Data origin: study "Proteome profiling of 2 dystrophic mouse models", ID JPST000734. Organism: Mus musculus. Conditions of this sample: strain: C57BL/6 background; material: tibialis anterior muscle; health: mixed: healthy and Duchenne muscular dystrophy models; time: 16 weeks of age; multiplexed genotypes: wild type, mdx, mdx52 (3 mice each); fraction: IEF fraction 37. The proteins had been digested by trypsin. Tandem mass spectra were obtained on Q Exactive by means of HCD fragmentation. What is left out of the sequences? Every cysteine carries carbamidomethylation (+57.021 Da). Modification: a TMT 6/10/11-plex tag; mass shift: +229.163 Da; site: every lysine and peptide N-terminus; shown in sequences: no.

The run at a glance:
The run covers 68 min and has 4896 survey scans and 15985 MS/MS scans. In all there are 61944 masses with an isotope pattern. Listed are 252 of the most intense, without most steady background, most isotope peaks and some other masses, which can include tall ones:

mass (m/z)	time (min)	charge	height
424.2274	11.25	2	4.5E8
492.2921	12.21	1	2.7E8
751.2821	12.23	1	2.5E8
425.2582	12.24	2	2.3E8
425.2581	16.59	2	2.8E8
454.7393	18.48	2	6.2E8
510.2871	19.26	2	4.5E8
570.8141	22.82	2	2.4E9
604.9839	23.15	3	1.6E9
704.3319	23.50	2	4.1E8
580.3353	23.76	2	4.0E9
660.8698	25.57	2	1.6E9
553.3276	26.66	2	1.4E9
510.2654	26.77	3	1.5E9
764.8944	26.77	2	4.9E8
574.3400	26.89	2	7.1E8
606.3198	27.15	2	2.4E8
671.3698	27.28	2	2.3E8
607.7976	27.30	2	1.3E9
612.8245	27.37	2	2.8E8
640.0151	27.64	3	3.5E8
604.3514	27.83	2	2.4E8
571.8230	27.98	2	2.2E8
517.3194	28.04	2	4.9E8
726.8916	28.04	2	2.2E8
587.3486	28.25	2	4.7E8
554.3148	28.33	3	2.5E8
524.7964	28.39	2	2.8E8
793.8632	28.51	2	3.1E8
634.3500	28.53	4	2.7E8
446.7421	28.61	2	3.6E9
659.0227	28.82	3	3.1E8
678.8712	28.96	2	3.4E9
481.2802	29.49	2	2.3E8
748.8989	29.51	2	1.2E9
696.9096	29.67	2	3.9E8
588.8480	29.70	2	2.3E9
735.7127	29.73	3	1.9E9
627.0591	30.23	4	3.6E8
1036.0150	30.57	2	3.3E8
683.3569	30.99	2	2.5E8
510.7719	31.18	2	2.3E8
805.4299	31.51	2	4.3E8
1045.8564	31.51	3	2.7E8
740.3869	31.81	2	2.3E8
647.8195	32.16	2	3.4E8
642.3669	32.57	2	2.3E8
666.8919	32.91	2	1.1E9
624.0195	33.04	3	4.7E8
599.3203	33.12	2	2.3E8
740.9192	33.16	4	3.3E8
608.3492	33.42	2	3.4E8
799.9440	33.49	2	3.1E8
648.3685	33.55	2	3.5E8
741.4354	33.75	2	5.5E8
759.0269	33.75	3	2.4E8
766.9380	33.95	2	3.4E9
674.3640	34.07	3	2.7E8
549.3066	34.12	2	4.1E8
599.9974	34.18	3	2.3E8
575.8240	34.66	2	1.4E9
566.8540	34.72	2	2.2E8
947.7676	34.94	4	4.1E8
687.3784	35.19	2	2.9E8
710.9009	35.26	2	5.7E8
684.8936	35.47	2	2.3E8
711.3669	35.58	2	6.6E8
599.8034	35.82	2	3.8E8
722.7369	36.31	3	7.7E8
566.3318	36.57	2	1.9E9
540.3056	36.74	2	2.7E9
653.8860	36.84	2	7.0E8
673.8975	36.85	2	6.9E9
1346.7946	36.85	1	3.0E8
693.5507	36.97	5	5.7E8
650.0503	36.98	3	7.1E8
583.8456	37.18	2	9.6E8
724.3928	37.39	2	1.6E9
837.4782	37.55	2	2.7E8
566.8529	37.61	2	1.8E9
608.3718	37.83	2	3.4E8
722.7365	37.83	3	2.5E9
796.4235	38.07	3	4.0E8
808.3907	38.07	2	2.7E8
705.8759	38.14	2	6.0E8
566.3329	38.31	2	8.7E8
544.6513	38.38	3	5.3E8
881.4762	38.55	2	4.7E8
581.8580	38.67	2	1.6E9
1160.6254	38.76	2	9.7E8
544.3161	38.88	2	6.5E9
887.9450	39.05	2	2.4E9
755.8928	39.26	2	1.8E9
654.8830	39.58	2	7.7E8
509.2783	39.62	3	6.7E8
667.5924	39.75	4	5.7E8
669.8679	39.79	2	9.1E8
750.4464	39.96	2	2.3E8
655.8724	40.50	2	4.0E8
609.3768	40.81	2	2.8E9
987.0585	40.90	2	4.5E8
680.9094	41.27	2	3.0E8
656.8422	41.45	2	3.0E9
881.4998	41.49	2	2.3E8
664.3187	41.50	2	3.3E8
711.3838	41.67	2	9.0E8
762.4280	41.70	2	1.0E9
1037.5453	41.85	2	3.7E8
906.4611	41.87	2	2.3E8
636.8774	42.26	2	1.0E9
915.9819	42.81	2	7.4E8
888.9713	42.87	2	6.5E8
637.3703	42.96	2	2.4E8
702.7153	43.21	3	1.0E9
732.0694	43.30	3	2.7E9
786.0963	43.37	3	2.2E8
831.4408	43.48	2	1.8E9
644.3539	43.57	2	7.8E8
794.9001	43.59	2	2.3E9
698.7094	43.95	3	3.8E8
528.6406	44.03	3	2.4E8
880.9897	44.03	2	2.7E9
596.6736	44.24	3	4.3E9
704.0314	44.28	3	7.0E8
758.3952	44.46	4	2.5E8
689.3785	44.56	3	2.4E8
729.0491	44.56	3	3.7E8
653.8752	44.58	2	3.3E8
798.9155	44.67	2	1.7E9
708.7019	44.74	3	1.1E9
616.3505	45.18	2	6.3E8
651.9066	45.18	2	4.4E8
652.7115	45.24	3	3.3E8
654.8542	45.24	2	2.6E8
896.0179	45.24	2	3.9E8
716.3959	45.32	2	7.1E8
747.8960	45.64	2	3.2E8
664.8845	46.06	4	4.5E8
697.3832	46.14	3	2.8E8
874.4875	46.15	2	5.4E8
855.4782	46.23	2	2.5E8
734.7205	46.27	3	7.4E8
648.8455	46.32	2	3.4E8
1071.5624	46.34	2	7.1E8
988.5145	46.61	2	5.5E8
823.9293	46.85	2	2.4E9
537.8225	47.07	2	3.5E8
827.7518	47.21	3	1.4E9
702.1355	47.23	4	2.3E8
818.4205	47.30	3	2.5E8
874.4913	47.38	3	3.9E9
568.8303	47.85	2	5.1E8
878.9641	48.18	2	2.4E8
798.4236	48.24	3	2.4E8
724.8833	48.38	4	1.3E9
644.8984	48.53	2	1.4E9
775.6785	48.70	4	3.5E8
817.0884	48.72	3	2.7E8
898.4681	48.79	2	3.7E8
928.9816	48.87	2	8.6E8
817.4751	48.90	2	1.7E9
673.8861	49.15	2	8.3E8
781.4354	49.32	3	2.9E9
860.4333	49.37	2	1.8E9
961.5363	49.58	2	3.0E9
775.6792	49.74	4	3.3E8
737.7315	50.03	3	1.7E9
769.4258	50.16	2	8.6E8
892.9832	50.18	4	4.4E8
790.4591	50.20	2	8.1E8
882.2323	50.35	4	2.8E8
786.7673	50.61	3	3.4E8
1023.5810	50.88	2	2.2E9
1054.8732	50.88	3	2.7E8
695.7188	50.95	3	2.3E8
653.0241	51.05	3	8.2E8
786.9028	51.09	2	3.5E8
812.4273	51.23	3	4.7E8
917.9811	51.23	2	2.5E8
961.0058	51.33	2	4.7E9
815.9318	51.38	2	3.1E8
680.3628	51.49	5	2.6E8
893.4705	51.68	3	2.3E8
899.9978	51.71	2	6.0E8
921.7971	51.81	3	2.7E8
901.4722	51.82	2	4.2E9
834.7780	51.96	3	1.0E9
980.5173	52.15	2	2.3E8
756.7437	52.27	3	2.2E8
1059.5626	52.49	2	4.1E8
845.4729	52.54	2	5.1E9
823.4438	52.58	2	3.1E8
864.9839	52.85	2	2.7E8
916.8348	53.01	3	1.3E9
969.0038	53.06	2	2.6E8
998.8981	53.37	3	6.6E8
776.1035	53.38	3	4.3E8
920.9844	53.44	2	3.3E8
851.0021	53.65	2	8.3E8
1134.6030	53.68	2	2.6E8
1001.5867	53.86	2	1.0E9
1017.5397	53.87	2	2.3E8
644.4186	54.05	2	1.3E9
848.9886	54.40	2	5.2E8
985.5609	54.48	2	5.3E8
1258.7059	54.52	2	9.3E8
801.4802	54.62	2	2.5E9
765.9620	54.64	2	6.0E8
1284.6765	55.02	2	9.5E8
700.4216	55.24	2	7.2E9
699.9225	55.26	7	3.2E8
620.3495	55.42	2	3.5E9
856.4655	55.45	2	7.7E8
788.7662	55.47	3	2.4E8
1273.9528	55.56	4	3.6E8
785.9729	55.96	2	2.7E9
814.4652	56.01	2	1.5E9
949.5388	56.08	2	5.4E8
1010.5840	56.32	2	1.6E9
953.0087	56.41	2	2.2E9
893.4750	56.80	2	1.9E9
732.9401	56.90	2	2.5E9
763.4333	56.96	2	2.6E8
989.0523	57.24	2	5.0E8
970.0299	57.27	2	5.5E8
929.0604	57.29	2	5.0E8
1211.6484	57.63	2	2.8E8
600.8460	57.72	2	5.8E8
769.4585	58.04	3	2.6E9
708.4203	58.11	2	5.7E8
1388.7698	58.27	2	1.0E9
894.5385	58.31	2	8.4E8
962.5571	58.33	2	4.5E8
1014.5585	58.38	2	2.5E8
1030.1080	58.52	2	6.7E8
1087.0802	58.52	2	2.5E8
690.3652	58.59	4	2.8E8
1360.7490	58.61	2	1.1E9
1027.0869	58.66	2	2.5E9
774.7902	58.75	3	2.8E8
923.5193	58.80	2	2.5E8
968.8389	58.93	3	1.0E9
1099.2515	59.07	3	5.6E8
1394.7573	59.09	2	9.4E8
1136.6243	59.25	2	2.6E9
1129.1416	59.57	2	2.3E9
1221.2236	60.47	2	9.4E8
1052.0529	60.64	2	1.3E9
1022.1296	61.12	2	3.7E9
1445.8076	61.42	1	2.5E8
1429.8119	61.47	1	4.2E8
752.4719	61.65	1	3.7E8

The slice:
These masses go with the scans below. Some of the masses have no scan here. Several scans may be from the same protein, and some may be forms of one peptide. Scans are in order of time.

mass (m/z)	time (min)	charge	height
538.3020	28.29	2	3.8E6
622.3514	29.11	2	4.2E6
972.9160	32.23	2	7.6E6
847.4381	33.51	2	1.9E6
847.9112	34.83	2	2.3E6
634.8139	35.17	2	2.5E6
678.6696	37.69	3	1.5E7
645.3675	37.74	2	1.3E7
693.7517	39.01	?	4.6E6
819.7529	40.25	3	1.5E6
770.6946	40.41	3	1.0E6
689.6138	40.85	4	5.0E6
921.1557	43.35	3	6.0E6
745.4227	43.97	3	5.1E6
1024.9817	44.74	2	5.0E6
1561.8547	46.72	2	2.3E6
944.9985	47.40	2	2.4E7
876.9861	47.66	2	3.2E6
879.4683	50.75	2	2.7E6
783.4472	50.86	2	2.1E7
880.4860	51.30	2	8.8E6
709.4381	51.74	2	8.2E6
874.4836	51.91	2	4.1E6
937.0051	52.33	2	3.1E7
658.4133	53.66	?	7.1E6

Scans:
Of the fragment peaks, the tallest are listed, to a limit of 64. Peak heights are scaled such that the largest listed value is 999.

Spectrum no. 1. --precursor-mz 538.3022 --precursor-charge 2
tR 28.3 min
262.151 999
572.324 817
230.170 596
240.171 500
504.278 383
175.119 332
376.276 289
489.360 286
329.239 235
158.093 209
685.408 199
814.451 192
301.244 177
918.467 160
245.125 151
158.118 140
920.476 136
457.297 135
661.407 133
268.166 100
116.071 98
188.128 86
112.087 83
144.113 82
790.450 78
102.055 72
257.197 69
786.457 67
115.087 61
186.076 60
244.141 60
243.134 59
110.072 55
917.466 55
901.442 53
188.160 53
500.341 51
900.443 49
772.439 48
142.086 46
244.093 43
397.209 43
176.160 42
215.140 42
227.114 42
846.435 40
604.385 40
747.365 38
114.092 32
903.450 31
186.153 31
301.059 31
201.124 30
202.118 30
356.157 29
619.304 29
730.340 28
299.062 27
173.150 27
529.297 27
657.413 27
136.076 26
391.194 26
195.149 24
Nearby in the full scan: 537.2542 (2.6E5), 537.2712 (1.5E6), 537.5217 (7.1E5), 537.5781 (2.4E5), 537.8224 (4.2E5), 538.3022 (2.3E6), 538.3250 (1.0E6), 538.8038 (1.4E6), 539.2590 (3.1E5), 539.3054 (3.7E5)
Assignments: 262.151 -> y_2, 572.324 -> b_3, 230.170 -> intact tag, 504.278 -> y_4, 175.119 -> y_1, 329.239 -> b_1, 158.093 -> y_1-NH3, 685.408 -> b_4, 814.451 -> b_5, 301.244 -> a_1, 245.125 -> y_2-NH3, 457.297 -> b_2, 112.087 -> imm(R-NH3), 102.055 -> imm(E), 786.457 -> a_5, 244.141 -> y_2-H2O, 243.134 -> int LE, 244.093 -> int QD, 215.140 -> int LE-CO, 747.365 -> y_6, 619.304 -> y_5, 730.340 -> y_6-NH3, 529.297 -> parent-H2O^2+, 657.413 -> a_4, 391.194 -> y_3
Possible identities:
* VQDLESR [0.99]
From: PTB domain-containing engulfment adapter protein 1 (Gulp1, Q8K2A1)

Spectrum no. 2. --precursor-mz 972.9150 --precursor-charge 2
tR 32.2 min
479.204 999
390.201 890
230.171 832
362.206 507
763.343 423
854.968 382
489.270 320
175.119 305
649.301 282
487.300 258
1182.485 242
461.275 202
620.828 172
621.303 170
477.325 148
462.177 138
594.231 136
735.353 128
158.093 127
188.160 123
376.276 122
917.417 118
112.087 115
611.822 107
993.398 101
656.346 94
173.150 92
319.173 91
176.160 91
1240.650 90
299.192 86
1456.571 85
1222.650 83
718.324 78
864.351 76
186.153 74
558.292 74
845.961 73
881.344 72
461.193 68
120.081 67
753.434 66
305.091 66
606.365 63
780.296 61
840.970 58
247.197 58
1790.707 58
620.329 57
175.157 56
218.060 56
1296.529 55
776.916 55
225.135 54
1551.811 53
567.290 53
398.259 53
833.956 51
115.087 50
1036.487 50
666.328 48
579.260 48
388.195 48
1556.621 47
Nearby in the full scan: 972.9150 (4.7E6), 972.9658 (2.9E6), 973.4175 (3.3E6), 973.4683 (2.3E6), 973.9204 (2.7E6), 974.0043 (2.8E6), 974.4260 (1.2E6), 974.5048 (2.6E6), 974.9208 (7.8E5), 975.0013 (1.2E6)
Assignments: 479.204 -> y_4, 390.201 -> b_1, 230.171 -> intact tag, 362.206 -> a_1, 763.343 -> b_4, 489.270 -> b_2, 175.119 -> y_1, 649.301 -> b_3, 1182.485 -> y_11, 461.275 -> a_2, 621.303 -> a_3, 462.177 -> y_4-NH3, 594.231 -> y_5, 735.353 -> a_4, 158.093 -> y_1-NH3, 917.417 -> b_6, 112.087 -> imm(R-NH3), 319.173 -> y_3, 1456.571 -> y_13, 881.344 -> y_8, 461.193 -> y_4-H2O, 120.081 -> imm(F), 305.091 -> int CGS, 780.296 -> y_7, 218.060 -> int CG, 1296.529 -> y_12
Possible identities:
* CVCNPGFTGEDCGSR [0.99]
From: Tenascin XB (Tnxb, A0A5F8MPH8)
Further peaks fit a co-eluting peptide: GCCQEEAQFETK (2+, m/z 972.96): 376.276 -> y_1, 477.325 -> y_2, 606.365 -> y_3, 753.434 -> y_4, 864.351 -> b_5, 993.398 -> b_6

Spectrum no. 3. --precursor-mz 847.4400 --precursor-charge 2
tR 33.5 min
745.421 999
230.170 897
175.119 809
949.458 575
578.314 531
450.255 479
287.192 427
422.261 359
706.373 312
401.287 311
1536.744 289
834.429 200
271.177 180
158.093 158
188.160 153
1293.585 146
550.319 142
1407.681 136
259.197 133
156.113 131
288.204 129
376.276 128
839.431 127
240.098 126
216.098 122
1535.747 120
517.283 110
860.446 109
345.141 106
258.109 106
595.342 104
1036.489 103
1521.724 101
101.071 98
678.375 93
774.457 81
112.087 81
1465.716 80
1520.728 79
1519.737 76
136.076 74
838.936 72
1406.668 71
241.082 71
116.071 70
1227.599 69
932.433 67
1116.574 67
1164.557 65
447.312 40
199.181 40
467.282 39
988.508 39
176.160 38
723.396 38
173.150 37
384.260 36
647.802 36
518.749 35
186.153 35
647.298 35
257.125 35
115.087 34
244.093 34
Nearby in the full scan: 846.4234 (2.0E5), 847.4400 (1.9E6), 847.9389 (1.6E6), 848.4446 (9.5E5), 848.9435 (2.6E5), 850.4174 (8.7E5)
Assignments: 745.421 -> y_6, 230.170 -> intact tag, 175.119 -> y_1, 949.458 -> b_6, 578.314 -> b_3, 450.255 -> b_2, 287.192 -> b_1, 422.261 -> a_2, 706.373 -> b_4, 401.287 -> y_3, 834.429 -> b_5, 271.177 -> y_2-NH3, 158.093 -> y_1-NH3, 1293.585 -> b_9, 550.319 -> a_3, 1407.681 -> y_11, 259.197 -> a_1, 288.204 -> y_2, 240.098 -> int QE-H2O, 216.098 -> int SQ, 860.446 -> y_7, 345.141 -> int SQE, 258.109 -> int QE, 1036.489 -> b_7, 101.071 -> imm(Q), 678.375 -> a_4, 112.087 -> imm(R-NH3), 136.076 -> imm(Y), 1406.668 -> b_10, 1227.599 -> y_10-NH3, 932.433 -> b_6-NH3, 1116.574 -> y_9, 1164.557 -> b_8, 988.508 -> y_8, 384.260 -> y_3-NH3, 257.125 -> int QQ, 244.093 -> int QD
Possible identities:
* GYQQQDSQELLR [0.99]
From: Ubiquitin carboxyl-terminal hydrolase 16 (Usp16, Q99LG0)

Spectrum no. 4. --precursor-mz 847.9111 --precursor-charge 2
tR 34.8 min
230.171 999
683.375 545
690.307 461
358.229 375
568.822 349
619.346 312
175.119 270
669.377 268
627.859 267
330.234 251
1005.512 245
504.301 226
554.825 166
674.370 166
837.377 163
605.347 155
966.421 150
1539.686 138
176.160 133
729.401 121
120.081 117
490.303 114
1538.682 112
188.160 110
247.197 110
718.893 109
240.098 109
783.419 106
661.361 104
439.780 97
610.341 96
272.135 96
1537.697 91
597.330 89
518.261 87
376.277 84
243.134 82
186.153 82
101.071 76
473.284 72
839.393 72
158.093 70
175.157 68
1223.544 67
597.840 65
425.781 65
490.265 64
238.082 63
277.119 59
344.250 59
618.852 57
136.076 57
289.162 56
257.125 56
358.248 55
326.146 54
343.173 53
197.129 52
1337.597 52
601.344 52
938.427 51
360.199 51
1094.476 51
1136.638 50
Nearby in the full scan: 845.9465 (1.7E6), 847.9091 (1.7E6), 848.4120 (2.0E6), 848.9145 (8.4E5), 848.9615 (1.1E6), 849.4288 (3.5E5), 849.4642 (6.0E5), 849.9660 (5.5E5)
Assignments: 230.171 -> intact tag, 690.307 -> b_4, 358.229 -> b_1, 175.119 -> y_1, 330.234 -> a_1, 1005.512 -> y_8, 837.377 -> b_5, 966.421 -> b_6, 729.401 -> y_6, 120.081 -> imm(F), 272.135 -> y_2-NH3, 518.261 -> b_2, 101.071 -> imm(Q), 473.284 -> y_4, 839.393 -> parent-NH3^2+, 158.093 -> y_1-NH3, 490.265 -> a_2, 289.162 -> y_2, 343.173 -> y_3-NH3, 1337.597 -> y_11, 601.344 -> y_5, 938.427 -> a_6, 360.199 -> y_3, 1094.476 -> b_7
Possible identities:
* QCGDFEQQLANR [0.99]
From: Conserved oligomeric Golgi complex subunit 7 (Cog7, Q3UM29)

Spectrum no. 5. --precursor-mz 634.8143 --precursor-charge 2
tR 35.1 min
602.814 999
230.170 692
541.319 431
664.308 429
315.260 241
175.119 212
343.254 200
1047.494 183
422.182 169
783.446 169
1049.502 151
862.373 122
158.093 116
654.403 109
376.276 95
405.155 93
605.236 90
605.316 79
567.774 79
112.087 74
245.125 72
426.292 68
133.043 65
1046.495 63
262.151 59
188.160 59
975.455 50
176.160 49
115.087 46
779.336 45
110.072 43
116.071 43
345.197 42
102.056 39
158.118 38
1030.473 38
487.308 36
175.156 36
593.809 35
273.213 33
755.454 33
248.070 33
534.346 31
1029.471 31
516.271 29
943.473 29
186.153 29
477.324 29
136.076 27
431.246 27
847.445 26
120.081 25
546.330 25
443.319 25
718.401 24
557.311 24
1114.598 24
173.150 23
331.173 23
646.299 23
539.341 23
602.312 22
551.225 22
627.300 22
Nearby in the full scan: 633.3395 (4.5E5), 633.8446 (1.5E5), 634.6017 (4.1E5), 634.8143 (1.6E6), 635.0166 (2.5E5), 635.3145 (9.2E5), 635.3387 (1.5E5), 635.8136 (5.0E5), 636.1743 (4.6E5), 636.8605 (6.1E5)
Assignments: 602.814 -> parent-CH4SO^2+, 230.170 -> intact tag, 541.319 -> b_3-CH4SO, 664.308 -> y_5, 315.260 -> a_1, 175.119 -> y_1, 343.254 -> b_1, 422.182 -> y_3, 783.446 -> b_5-CH4SO, 862.373 -> y_7-CH4SO, 158.093 -> y_1-NH3, 654.403 -> b_4-CH4SO, 405.155 -> y_3-NH3, 605.316 -> b_3, 112.087 -> imm(R-NH3), 245.125 -> y_2-NH3, 426.292 -> b_2-CH4SO, 133.043 -> imm(C(cam)), 262.151 -> y_2, 779.336 -> y_6, 102.056 -> imm(E), 943.473 -> b_6-CH4SO, 847.445 -> b_5, 718.401 -> b_4, 646.299 -> y_5-H2O, 551.225 -> y_4
Possible identities:
* LM[Oxidation]DLECSR [0.99]
From: Exocyst complex component 3 (Exoc3, Q6KAR6)

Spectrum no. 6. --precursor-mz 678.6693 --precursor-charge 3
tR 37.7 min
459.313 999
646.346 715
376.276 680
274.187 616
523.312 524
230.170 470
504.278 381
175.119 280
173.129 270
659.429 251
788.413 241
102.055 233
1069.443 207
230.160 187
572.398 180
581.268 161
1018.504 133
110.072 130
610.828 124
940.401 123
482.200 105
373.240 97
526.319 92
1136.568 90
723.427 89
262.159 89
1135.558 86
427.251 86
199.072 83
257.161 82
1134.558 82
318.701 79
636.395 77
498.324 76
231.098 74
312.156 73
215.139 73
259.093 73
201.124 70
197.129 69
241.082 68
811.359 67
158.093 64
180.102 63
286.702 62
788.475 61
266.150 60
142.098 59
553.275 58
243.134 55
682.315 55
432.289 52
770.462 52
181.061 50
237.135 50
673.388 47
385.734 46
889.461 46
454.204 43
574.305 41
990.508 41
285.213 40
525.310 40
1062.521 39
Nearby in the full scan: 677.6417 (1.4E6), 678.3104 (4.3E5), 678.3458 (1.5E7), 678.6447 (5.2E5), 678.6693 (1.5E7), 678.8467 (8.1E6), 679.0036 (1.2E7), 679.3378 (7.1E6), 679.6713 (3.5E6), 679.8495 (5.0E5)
Assignments: -
Possible identities: no reliable match

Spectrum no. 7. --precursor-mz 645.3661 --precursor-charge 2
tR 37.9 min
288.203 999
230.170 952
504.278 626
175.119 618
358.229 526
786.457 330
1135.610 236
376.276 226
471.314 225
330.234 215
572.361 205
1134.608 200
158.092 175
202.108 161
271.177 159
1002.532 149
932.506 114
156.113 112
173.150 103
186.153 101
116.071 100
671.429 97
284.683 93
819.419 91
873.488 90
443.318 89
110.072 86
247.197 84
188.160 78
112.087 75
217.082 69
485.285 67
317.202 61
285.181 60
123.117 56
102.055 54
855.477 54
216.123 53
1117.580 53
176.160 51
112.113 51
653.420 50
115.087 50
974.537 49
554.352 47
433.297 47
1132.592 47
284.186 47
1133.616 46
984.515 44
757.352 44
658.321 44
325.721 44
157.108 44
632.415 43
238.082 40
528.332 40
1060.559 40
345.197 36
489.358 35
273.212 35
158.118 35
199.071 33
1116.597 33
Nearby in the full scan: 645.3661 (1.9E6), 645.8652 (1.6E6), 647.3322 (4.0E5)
Assignments: 288.203 -> y_2, 230.170 -> intact tag, 504.278 -> y_4, 175.119 -> y_1, 358.229 -> b_1, 786.457 -> b_5, 471.314 -> b_2, 330.234 -> a_1, 572.361 -> b_3, 158.092 -> y_1-NH3, 271.177 -> y_2-NH3, 1002.532 -> b_7, 932.506 -> y_8, 671.429 -> b_4, 819.419 -> y_7, 873.488 -> b_6, 443.318 -> a_2, 112.087 -> imm(R-NH3), 217.082 -> int SE, 102.055 -> imm(E), 855.477 -> b_6-H2O, 653.420 -> b_4-H2O, 974.537 -> a_7, 554.352 -> b_3-H2O, 984.515 -> b_7-H2O, 157.108 -> y_1-H2O, 199.071 -> int SE-H2O
Possible identities:
* QITVDSELR [0.99]
From: Dystrophin (Dmd, P11531)

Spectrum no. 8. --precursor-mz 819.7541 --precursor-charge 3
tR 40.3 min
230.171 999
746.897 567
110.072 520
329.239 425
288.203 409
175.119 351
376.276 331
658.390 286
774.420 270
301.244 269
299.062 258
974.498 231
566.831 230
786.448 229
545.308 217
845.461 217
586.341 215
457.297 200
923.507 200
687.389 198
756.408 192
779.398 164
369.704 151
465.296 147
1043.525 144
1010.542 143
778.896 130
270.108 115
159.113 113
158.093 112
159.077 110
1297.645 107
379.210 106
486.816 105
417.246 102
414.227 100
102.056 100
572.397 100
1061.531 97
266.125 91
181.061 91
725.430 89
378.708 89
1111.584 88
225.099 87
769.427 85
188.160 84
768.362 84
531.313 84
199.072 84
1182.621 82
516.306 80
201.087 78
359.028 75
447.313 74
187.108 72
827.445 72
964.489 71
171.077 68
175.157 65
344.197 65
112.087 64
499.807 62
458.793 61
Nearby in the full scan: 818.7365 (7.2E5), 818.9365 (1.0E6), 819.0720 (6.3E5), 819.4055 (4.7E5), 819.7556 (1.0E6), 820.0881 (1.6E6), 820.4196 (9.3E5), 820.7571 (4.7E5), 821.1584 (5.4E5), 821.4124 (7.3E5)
Assignments: 230.171 -> intact tag, 110.072 -> imm(H), 329.239 -> b_1, 288.203 -> y_2, 175.119 -> y_1, 658.390 -> y_5, 774.420 -> b_5, 301.244 -> a_1, 974.498 -> b_7, 786.448 -> y_6, 545.308 -> y_4, 845.461 -> b_6, 586.341 -> b_3, 457.297 -> b_2, 923.507 -> y_7, 687.389 -> b_4, 756.408 -> b_5-H2O, 1043.525 -> b_8-H2O, 1010.542 -> y_8, 159.113 -> int SV-CO, 158.093 -> y_1-NH3, 159.077 -> int SA, 1297.645 -> y_11, 379.210 -> int HQL, 417.246 -> y_3, 102.056 -> imm(E), 1061.531 -> b_8, 266.125 -> int HQ, 1111.584 -> y_9, 225.099 -> int SH, 769.427 -> y_6-NH3, 1182.621 -> y_10, 201.087 -> int AE, 187.108 -> int SV, 827.445 -> b_6-H2O, 112.087 -> imm(R-NH3)
Possible identities:
* VQETSAESVDATSHQLQELR [0.99]
From: MORC family CW-type zinc finger protein 3 (Morc3, F7BJB9)

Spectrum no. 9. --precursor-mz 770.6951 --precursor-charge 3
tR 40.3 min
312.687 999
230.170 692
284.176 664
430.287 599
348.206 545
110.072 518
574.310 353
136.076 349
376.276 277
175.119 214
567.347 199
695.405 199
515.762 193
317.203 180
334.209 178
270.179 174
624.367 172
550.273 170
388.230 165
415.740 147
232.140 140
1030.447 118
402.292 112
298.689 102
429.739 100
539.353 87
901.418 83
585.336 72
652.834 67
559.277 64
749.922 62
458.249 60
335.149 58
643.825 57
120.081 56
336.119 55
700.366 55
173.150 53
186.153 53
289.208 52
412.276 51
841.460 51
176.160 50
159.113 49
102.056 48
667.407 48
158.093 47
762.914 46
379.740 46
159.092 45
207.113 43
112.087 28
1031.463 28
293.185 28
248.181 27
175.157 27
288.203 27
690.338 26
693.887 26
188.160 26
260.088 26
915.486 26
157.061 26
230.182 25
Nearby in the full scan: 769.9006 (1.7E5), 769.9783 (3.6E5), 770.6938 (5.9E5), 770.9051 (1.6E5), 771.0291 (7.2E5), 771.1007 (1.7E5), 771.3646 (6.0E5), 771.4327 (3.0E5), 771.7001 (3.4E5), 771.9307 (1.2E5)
Assignments: 312.687 -> b_4^2+, 230.170 -> intact tag, 284.176 -> b_3^2+, 430.287 -> b_2, 348.206 -> b_5^2+, 110.072 -> imm(H), 574.310 -> y_5, 136.076 -> imm(Y), 175.119 -> y_1, 567.347 -> b_3, 695.405 -> b_5, 515.762 -> b_8^2+, 317.203 -> b_1, 624.367 -> b_4, 550.273 -> b_9-H2O^2+, 388.230 -> y_4, 232.140 -> y_2, 402.292 -> a_2, 429.739 -> b_6^2+, 539.353 -> a_3, 901.418 -> y_8-CH4SO, 559.277 -> b_9^2+, 458.249 -> b_7^2+, 336.119 -> int YGD, 289.208 -> a_1, 412.276 -> b_2-H2O, 102.056 -> imm(E), 667.407 -> a_5, 158.093 -> y_1-NH3, 159.092 -> imm(W), 112.087 -> imm(R-NH3), 260.088 -> int GDS, 915.486 -> b_7
Possible identities:
* SLHGAYGDSVEEM[Oxidation]DWGVGR [0.99]
From: Steryl-sulfatase (Sts, P50427)

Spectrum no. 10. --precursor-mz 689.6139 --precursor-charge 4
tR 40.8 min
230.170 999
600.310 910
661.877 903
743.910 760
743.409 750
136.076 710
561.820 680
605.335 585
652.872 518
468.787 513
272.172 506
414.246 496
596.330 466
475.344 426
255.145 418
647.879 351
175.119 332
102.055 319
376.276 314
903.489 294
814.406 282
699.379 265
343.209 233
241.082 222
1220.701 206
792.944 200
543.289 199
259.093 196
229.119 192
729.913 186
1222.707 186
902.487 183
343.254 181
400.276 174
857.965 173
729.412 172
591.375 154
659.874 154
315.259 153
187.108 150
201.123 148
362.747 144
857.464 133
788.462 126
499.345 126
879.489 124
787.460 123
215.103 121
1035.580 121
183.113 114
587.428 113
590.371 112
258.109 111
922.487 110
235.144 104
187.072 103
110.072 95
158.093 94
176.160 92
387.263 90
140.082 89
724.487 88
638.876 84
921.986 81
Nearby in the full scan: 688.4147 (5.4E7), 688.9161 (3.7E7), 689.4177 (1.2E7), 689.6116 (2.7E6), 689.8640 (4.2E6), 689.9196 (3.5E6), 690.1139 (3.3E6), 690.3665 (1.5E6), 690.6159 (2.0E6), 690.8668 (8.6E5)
Assignments: 230.170 -> intact tag, 600.310 -> y_6, 661.877 -> b_8^2+, 743.910 -> b_9^2+ isotope, 743.409 -> b_9^2+, 136.076 -> imm(Y), 561.820 -> b_6^2+, 605.335 -> b_7^2+, 652.872 -> b_8-H2O^2+, 468.787 -> b_4^2+, 272.172 -> y_2, 414.246 -> y_4, 596.330 -> b_7-H2O^2+, 255.145 -> y_2-NH3, 175.119 -> y_1, 102.055 -> imm(E), 814.406 -> y_8, 699.379 -> y_7, 343.209 -> y_3, 241.082 -> int EE-H2O, 792.944 -> b_10^2+, 543.289 -> y_5, 259.093 -> int EE, 229.119 -> int VE, 857.965 -> b_11^2+ isotope, 187.108 -> int VD-CO, 201.123 -> int SL, 362.747 -> b_2^2+, 857.464 -> b_11^2+, 215.103 -> int VD, 183.113 -> int SL-H2O, 587.428 -> b_1, 258.109 -> int GEA, 922.487 -> b_12^2+ isotope, 187.072 -> int DA, 110.072 -> imm(H), 158.093 -> y_1-NH3, 724.487 -> b_2, 921.986 -> b_12^2+
Possible identities:
* KHPDADSLYVEEVDVGEAAPR [0.99]
From: Aminoacyl tRNA synthase complex-interacting multifunctional protein 1 (Aimp1, P31230)

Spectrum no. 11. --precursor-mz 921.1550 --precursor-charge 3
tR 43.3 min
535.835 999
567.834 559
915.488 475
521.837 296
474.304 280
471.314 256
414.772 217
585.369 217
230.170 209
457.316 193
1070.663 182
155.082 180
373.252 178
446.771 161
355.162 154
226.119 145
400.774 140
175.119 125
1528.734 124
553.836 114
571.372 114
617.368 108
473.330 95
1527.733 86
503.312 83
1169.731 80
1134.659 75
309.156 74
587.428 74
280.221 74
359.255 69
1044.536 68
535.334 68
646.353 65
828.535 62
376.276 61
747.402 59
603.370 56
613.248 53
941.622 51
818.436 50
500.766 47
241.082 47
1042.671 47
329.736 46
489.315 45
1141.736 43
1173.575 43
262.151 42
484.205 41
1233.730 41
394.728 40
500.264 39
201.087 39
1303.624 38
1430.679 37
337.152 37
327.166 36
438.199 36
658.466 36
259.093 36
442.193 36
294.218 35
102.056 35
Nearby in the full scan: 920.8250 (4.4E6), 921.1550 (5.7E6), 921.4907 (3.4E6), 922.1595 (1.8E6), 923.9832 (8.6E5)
Assignments: 567.834 -> b_6^2+, 915.488 -> y_9, 474.304 -> y_4, 230.170 -> intact tag, 1070.663 -> b_6-CH4SO, 373.252 -> b_3^2+, 446.771 -> b_4^2+, 355.162 -> int PGAE, 226.119 -> int PGA, 175.119 -> y_1, 1528.734 -> y_15 isotope, 617.368 -> b_7^2+, 1527.733 -> y_15, 503.312 -> b_5^2+, 1169.731 -> b_7-CH4SO, 1134.659 -> b_6, 587.428 -> b_1, 1044.536 -> y_10, 646.353 -> y_6, 828.535 -> b_4-CH4SO, 747.402 -> y_7, 613.248 -> int PGAEEE, 941.622 -> b_5-CH4SO, 818.436 -> y_8, 329.736 -> b_2^2+, 1173.575 -> y_11, 262.151 -> y_2, 484.205 -> int PGAEE, 1233.730 -> b_7, 1430.679 -> y_14, 327.166 -> int PATG, 658.466 -> b_2, 442.193 -> int PATGD, 294.218 -> b_1^2+, 102.056 -> imm(E)
Possible identities:
* KASM[Oxidation]LEVPGAEEEPATGDLVSR at M+1 [0.99]
From: Alpha-protein kinase 3 (Alpk3, Q924C5)

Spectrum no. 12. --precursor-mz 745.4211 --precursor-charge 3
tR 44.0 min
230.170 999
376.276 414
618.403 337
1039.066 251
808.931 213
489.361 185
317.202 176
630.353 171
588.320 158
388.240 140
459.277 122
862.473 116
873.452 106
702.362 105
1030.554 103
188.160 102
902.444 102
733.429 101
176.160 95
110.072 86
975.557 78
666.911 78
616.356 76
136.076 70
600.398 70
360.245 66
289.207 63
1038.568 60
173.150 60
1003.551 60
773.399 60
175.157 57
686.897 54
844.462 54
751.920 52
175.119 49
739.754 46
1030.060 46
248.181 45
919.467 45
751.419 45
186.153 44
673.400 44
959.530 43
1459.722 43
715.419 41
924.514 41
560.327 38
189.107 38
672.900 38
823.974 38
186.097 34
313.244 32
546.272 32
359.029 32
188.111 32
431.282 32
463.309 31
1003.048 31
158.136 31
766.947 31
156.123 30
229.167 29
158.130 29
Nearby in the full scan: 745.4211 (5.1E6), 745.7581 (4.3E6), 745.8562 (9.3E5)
Assignments: 230.170 -> intact tag, 376.276 -> y_1, 618.403 -> y_3, 808.931 -> b_11^2+, 489.361 -> y_2, 317.202 -> b_1, 630.353 -> b_8^2+, 588.320 -> b_4, 388.240 -> b_2, 459.277 -> b_3, 862.473 -> y_5, 873.452 -> b_12^2+, 702.362 -> b_5, 902.444 -> b_7, 733.429 -> y_4, 975.557 -> y_6, 666.911 -> y_7^2+, 600.398 -> y_3-H2O, 360.245 -> a_2, 289.207 -> a_1, 773.399 -> b_6, 686.897 -> b_9^2+, 844.462 -> y_5-H2O, 751.920 -> b_10^2+ isotope, 751.419 -> b_10^2+, 959.530 -> y_13^2+, 715.419 -> y_4-H2O, 560.327 -> a_4, 823.974 -> y_10^2+, 431.282 -> a_3, 766.947 -> y_9^2+
Possible identities:
* SAAENAEKIEDELK [0.99]
From: Isoform 2 of Leucine-rich repeat flightless-interacting protein 1 (Lrrfip1, Q3UZ39-2) (or a close relative)

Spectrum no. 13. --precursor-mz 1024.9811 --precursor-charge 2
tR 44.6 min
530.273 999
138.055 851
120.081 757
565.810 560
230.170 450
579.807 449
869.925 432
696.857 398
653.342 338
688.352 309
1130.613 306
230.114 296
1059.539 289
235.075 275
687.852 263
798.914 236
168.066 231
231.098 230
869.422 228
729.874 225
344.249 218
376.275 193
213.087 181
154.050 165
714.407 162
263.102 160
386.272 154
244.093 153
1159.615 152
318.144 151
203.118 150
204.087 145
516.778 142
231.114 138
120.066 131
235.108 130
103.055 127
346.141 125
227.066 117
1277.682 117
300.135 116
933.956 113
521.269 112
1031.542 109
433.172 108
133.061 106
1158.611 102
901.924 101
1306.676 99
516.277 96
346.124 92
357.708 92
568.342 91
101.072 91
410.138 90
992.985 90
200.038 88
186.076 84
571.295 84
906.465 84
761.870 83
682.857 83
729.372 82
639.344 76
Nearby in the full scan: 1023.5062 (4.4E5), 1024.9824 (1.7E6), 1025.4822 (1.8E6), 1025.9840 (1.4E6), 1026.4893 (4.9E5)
Assignments: 530.273 -> b_9^2+, 120.081 -> imm(F), 230.170 -> intact tag, 579.807 -> b_10^2+, 696.857 -> b_12^2+, 653.342 -> b_11^2+, 688.352 -> b_12-H2O^2+ isotope, 1130.613 -> a_10, 230.114 -> y_2-H2O, 1059.539 -> b_9, 687.852 -> b_12-H2O^2+, 231.098 -> y_2-NH3, 714.407 -> b_5, 386.272 -> b_1, 120.066 -> y_1, 521.269 -> b_9-H2O^2+, 1031.542 -> a_9, 1158.611 -> b_10, 346.124 -> y_3-NH3, 568.342 -> b_4-NH3, 101.072 -> imm(Q), 410.138 -> int M[Oxidation]FD, 992.985 -> parent-CH4SO^2+, 571.295 -> b_10-NH3^2+
Possible identities:
* RAGAEGSSNVFSM[Oxidation]FDQT [0.75]
* something unlisted [0.25]
From: Myosin regulatory light chain 11 (Myl11, P97457), if the peptide is right

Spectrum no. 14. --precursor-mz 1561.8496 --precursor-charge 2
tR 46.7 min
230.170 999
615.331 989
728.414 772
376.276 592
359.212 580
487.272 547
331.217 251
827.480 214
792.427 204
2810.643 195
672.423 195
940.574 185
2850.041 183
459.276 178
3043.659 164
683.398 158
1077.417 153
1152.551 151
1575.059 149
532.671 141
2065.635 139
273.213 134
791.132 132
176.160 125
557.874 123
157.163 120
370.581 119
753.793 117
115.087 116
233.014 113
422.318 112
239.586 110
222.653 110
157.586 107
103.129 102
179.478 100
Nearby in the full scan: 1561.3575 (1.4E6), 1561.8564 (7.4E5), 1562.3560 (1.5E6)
Assignments: 230.170 -> intact tag, 615.331 -> b_3, 728.414 -> b_4, 376.276 -> y_1, 359.212 -> b_1, 487.272 -> b_2, 331.217 -> a_1, 827.480 -> b_5, 940.574 -> b_6, 459.276 -> a_2
Possible identities:
* EQQIVIQSSGGLSKDDIEN[Deamidated]M[Oxidation]VK [0.40]
* EQQIVIQ[Deamidated]SSGGLSKDDIENM[Oxidation]VK [0.35]
* EQQIVIQSSGGLSKDDIENM[Oxidation]VK at M+1 [0.10]
* something unlisted [0.15]
The extra dalton could be deamidation or an isotope peak.
From: Stress-70 protein, mitochondrial (Hspa9, P38647)

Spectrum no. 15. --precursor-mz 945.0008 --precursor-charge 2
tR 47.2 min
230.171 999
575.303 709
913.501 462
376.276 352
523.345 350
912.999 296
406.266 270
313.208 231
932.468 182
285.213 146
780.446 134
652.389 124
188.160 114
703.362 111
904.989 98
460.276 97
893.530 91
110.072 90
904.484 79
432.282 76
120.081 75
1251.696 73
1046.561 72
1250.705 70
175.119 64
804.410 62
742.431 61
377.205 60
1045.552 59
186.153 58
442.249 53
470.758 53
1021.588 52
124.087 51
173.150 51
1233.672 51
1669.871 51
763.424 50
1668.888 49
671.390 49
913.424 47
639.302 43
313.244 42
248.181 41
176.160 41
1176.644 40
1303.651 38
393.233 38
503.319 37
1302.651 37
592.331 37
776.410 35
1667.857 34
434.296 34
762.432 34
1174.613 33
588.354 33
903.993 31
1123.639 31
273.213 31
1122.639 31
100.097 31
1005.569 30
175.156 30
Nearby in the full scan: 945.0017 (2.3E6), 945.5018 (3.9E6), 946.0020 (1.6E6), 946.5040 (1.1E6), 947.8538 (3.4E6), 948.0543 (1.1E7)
Assignments: 230.171 -> intact tag, 575.303 -> b_3-CH4SO, 913.501 -> parent-CH4SO^2+ isotope, 376.276 -> y_1, 523.345 -> y_2, 912.999 -> parent-CH4SO^2+, 932.468 -> b_6-CH4SO, 780.446 -> y_4, 652.389 -> y_3, 703.362 -> b_4-CH4SO, 460.276 -> b_2-CH4SO, 893.530 -> y_5, 120.081 -> imm(F), 1046.561 -> b_7-CH4SO isotope, 1250.705 -> y_8, 804.410 -> b_5-CH4SO, 377.205 -> b_1, 1045.552 -> b_7-CH4SO, 1021.588 -> y_6, 1233.672 -> y_8-NH3, 763.424 -> y_4-NH3, 639.302 -> b_3, 1303.651 -> b_9-CH4SO isotope, 1302.651 -> b_9-CH4SO, 762.432 -> y_4-H2O, 1123.639 -> y_7 isotope, 1122.639 -> y_7
Possible identities:
* M[Oxidation]FDQTQIQEFK [0.99]
From: Myosin regulatory light chain 11 (Myl11, P97457)

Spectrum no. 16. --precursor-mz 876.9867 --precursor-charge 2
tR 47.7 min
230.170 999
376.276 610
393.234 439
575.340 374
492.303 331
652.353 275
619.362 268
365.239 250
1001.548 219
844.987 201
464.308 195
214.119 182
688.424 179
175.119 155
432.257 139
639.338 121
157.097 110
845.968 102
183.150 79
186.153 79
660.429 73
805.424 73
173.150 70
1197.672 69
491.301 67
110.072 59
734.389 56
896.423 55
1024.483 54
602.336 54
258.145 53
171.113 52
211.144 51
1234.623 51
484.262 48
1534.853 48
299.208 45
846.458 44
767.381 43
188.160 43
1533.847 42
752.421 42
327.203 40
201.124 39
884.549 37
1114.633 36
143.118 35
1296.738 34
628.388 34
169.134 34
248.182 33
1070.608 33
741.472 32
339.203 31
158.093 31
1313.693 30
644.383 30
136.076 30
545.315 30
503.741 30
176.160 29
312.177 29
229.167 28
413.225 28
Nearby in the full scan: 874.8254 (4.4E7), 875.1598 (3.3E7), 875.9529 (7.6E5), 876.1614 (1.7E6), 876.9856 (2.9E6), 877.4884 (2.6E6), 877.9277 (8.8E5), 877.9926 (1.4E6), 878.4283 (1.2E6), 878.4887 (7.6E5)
Assignments: 230.170 -> intact tag, 376.276 -> y_1, 393.234 -> b_1, 575.340 -> b_3-CH4SO, 492.303 -> b_2, 619.362 -> y_3, 365.239 -> a_1, 1001.548 -> y_7, 844.987 -> parent-CH4SO^2+, 464.308 -> a_2, 688.424 -> b_4-CH4SO, 639.338 -> b_3, 805.424 -> y_5, 1197.672 -> y_9-CH4SO, 491.301 -> y_2, 734.389 -> y_4, 602.336 -> y_3-NH3, 752.421 -> b_4, 884.549 -> b_6-CH4SO, 1114.633 -> y_8, 1296.738 -> y_10-CH4SO, 1070.608 -> b_8-CH4SO, 1313.693 -> b_10-CH4SO, 136.076 -> imm(Y)
Possible identities:
* YVM[Oxidation]LPVADQDK [0.99]
From: Haptoglobin (Hp, Q61646)

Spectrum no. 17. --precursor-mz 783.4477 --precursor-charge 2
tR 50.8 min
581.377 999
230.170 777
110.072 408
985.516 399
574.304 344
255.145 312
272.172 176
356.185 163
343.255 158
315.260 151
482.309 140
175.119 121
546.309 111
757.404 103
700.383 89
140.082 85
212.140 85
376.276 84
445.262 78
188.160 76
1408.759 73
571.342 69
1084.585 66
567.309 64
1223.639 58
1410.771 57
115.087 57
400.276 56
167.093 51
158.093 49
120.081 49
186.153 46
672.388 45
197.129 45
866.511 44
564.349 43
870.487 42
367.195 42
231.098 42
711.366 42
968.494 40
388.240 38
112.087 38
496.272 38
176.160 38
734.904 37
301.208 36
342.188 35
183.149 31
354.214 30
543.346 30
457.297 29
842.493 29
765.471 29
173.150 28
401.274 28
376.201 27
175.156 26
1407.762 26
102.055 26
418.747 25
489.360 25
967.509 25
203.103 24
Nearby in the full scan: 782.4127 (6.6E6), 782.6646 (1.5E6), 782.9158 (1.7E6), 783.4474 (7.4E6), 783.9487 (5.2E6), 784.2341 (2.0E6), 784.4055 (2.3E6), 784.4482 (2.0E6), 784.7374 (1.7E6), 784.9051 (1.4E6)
Assignments: 581.377 -> y_5, 230.170 -> intact tag, 985.516 -> b_8, 255.145 -> y_2-NH3, 272.172 -> y_2, 343.255 -> b_1, 315.260 -> a_1, 482.309 -> y_4, 175.119 -> y_1, 757.404 -> b_6, 700.383 -> b_5, 571.342 -> b_4, 1084.585 -> b_9, 1223.639 -> y_12, 400.276 -> b_2, 158.093 -> y_1-NH3, 672.388 -> a_5, 197.129 -> int VP, 866.511 -> y_8, 564.349 -> y_5-NH3, 870.487 -> b_7, 968.494 -> b_8-NH3, 112.087 -> imm(R-NH3), 543.346 -> a_4, 457.297 -> b_3, 842.493 -> a_7, 102.055 -> imm(E), 967.509 -> b_8-H2O
Possible identities:
* IGGNEGIDVPIPR [0.99]
From: Far upstream element-binding protein 1 (Fubp1, Q91WJ8)

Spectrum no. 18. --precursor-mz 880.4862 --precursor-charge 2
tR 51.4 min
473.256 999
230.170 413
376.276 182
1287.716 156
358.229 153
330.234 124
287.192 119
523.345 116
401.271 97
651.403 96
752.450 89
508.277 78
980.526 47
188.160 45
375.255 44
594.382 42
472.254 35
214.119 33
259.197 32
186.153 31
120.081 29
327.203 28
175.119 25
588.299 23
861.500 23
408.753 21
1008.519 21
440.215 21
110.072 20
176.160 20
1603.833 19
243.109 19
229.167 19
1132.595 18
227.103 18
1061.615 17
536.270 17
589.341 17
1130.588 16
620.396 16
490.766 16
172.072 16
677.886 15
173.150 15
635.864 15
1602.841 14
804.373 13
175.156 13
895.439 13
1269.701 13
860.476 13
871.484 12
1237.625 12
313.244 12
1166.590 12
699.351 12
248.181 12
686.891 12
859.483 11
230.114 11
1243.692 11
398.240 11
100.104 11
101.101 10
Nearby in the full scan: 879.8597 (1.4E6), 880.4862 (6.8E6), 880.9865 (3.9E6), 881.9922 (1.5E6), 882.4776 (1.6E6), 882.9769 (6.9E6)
Assignments: 473.256 -> b_3, 230.170 -> intact tag, 376.276 -> y_1, 1287.716 -> y_10, 358.229 -> b_2, 330.234 -> a_2, 287.192 -> b_1, 523.345 -> y_2, 651.403 -> y_4, 752.450 -> y_5, 980.526 -> a_8, 594.382 -> y_3, 259.197 -> a_1, 120.081 -> imm(F), 1008.519 -> b_8, 227.103 -> int PE, 1061.615 -> y_8, 536.270 -> int PED[Dehydrated]VI, 895.439 -> b_7, 1269.701 -> y_10-H2O, 871.484 -> parent-H2O^2+, 1237.625 -> b_11, 1166.590 -> b_10, 699.351 -> b_5, 230.114 -> int TGA
Possible identities:
* GADPED[Dehydrated]VITGAFK [0.85]
* something unlisted [0.15]
From: Myosin regulatory light chain 11 (Myl11, P97457)

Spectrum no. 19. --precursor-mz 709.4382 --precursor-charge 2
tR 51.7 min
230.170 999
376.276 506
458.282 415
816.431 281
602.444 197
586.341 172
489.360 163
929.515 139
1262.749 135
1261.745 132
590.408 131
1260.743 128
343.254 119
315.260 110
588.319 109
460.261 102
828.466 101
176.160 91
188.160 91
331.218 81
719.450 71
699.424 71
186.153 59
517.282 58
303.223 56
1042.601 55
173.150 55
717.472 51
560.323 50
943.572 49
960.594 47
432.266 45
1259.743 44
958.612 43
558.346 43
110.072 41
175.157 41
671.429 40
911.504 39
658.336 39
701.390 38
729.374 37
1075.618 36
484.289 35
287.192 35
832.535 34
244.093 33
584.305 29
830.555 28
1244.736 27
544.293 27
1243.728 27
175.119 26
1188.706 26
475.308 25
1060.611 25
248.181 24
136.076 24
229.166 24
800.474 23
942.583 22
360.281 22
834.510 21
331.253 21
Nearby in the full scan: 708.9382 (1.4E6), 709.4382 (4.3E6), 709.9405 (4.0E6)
Assignments: 230.170 -> intact tag, 376.276 -> y_1, 816.431 -> b_6, 602.444 -> y_3, 489.360 -> y_2, 929.515 -> b_7, 588.319 -> b_4, 460.261 -> b_2, 331.218 -> b_1, 517.282 -> b_3, 303.223 -> a_1, 1042.601 -> b_8, 717.472 -> y_4, 560.323 -> a_4, 432.266 -> a_2, 958.612 -> y_7, 911.504 -> b_7-H2O, 830.555 -> y_5
Possible identities:
* TEGALDLLK [0.99]
From: Transcription elongation factor A protein 3 (Tcea3, P23881)

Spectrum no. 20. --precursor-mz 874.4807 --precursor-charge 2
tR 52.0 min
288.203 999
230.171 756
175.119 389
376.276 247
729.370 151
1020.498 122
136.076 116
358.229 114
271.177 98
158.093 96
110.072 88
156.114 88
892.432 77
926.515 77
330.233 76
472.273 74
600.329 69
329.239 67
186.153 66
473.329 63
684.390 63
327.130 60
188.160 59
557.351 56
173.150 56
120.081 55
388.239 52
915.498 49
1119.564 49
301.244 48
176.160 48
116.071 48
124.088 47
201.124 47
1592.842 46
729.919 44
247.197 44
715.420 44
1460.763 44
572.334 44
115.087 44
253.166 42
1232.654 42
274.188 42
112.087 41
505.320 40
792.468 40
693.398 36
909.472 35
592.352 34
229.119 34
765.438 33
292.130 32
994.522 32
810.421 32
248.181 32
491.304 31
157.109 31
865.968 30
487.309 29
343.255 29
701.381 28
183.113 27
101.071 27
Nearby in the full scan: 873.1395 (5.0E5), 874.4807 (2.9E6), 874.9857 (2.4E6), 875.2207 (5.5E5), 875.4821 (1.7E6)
Assignments: 288.203 -> y_2, 230.171 -> intact tag, 175.119 -> y_1, 729.370 -> b_4, 1020.498 -> b_6, 136.076 -> imm(Y), 358.229 -> b_1, 271.177 -> y_2-NH3, 158.093 -> y_1-NH3, 892.432 -> b_5, 330.233 -> a_1, 472.273 -> b_2, 600.329 -> b_3, 1119.564 -> b_7, 201.124 -> int LD-CO, 1460.763 -> b_10, 572.334 -> a_3, 1232.654 -> b_8, 112.087 -> imm(R-NH3), 229.119 -> int LD, 292.130 -> int YQ, 157.109 -> y_1-H2O, 865.968 -> parent-NH3^2+, 701.381 -> a_4, 101.071 -> imm(Q)
Possible identities:
* QNQEYQVLLDIR [0.99]
From: Keratin, type I cuticular Ha3-I (Krt33a, Q8K0Y2) (or a close relative), a common contaminant

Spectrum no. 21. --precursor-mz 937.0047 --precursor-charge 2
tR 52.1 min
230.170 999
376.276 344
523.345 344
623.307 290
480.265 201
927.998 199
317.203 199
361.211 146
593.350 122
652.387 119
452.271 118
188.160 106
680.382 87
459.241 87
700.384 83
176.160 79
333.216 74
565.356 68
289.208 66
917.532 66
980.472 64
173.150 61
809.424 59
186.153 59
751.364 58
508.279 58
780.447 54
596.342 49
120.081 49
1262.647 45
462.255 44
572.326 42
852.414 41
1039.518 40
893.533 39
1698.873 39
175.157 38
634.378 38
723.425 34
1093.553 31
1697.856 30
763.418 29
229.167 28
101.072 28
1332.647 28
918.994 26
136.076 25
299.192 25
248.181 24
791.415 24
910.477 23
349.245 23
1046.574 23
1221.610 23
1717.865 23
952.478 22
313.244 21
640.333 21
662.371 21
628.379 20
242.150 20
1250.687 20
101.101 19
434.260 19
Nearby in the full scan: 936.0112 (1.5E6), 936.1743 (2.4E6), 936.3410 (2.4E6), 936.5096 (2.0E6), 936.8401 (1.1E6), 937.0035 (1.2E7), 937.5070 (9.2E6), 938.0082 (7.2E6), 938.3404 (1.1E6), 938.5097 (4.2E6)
Relative to scan 15, the neutral mass is about 15.99 Da lighter. The peaks in common include scan 15's y_1, y_2, y_3, y_4, y_5 and y_8. Shifted by that mass: scan 15's b_1 to 361.211, b_3 to 623.307.
Assignments: 230.170 -> intact tag, 376.276 -> y_1, 523.345 -> y_2, 623.307 -> b_3, 927.998 -> parent-H2O^2+, 361.211 -> b_1, 652.387 -> y_3, 333.216 -> a_1, 980.472 -> b_6, 751.364 -> b_4, 508.279 -> b_2, 780.447 -> y_4, 120.081 -> imm(F), 852.414 -> b_5, 893.533 -> y_5, 634.378 -> y_3-H2O, 1093.553 -> b_7, 763.418 -> y_4-NH3, 101.072 -> imm(Q), 1332.647 -> b_9-H2O, 1221.610 -> b_8, 952.478 -> a_6, 1250.687 -> y_8
Possible identities:
* MFDQTQIQEFK [0.99]
From: Myosin regulatory light chain 11 (Myl11, P97457)

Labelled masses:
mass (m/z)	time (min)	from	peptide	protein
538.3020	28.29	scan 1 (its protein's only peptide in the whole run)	VQDLESR	Gulp1 (rests on one peptide)
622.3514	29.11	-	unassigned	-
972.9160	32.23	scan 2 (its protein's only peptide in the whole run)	CVCNPGFTGEDCGSR	Tnxb (rests on one peptide)
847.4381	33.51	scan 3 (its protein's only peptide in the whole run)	GYQQQDSQELLR	Usp16 (rests on one peptide)
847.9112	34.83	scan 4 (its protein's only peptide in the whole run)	QCGDFEQQLANR	Cog7 (rests on one peptide)
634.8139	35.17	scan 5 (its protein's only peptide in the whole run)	LM[Oxidation]DLECSR	Exoc3 (rests on one peptide)
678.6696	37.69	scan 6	unassigned	-
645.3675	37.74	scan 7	QITVDSELR	Dmd
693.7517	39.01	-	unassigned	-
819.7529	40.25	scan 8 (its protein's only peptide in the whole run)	VQETSAESVDATSHQLQELR	Morc3 (rests on one peptide)
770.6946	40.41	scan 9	SLHGAYGDSVEEM[Oxidation]DWGVGR	Sts
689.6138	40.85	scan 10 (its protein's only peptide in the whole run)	KHPDADSLYVEEVDVGEAAPR	Aimp1 (rests on one peptide)
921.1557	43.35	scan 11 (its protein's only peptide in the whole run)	KASM[Oxidation]LEVPGAEEEPATGDLVSR at M+1	Alpk3 (rests on one peptide)
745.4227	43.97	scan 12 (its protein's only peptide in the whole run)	SAAENAEKIEDELK	Lrrfip1 (or a close relative) (rests on one peptide)
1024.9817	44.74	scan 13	RAGAEGSSNVFSM[Oxidation]FDQT (uncertain)	Myl11, if the peptide is right
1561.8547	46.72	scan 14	EQQIVIQSSGGLSKDDIEN[Deamidated]M[Oxidation]VK (uncertain)	Hspa9
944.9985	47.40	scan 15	M[Oxidation]FDQTQIQEFK	Myl11
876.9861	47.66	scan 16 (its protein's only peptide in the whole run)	YVM[Oxidation]LPVADQDK	Hp (rests on one peptide)
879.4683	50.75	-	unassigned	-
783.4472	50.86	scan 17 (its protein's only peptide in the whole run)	IGGNEGIDVPIPR	Fubp1 (rests on one peptide)
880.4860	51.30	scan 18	GADPED[Dehydrated]VITGAFK	Myl11
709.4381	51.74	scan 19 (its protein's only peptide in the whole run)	TEGALDLLK	Tcea3 (rests on one peptide)
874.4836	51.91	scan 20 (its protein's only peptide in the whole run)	QNQEYQVLLDIR	Krt33a (or a close relative), a contaminant (rests on one peptide)
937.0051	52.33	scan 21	MFDQTQIQEFK	Myl11
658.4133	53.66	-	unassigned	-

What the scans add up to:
- Scans 15, 18 and 21: 2 peptides of Myosin regulatory light chain 11 (Myl11, P97457). These scans cover residues 21-31 and 93-105 of its 169 residues. Scan 13 may belong here too.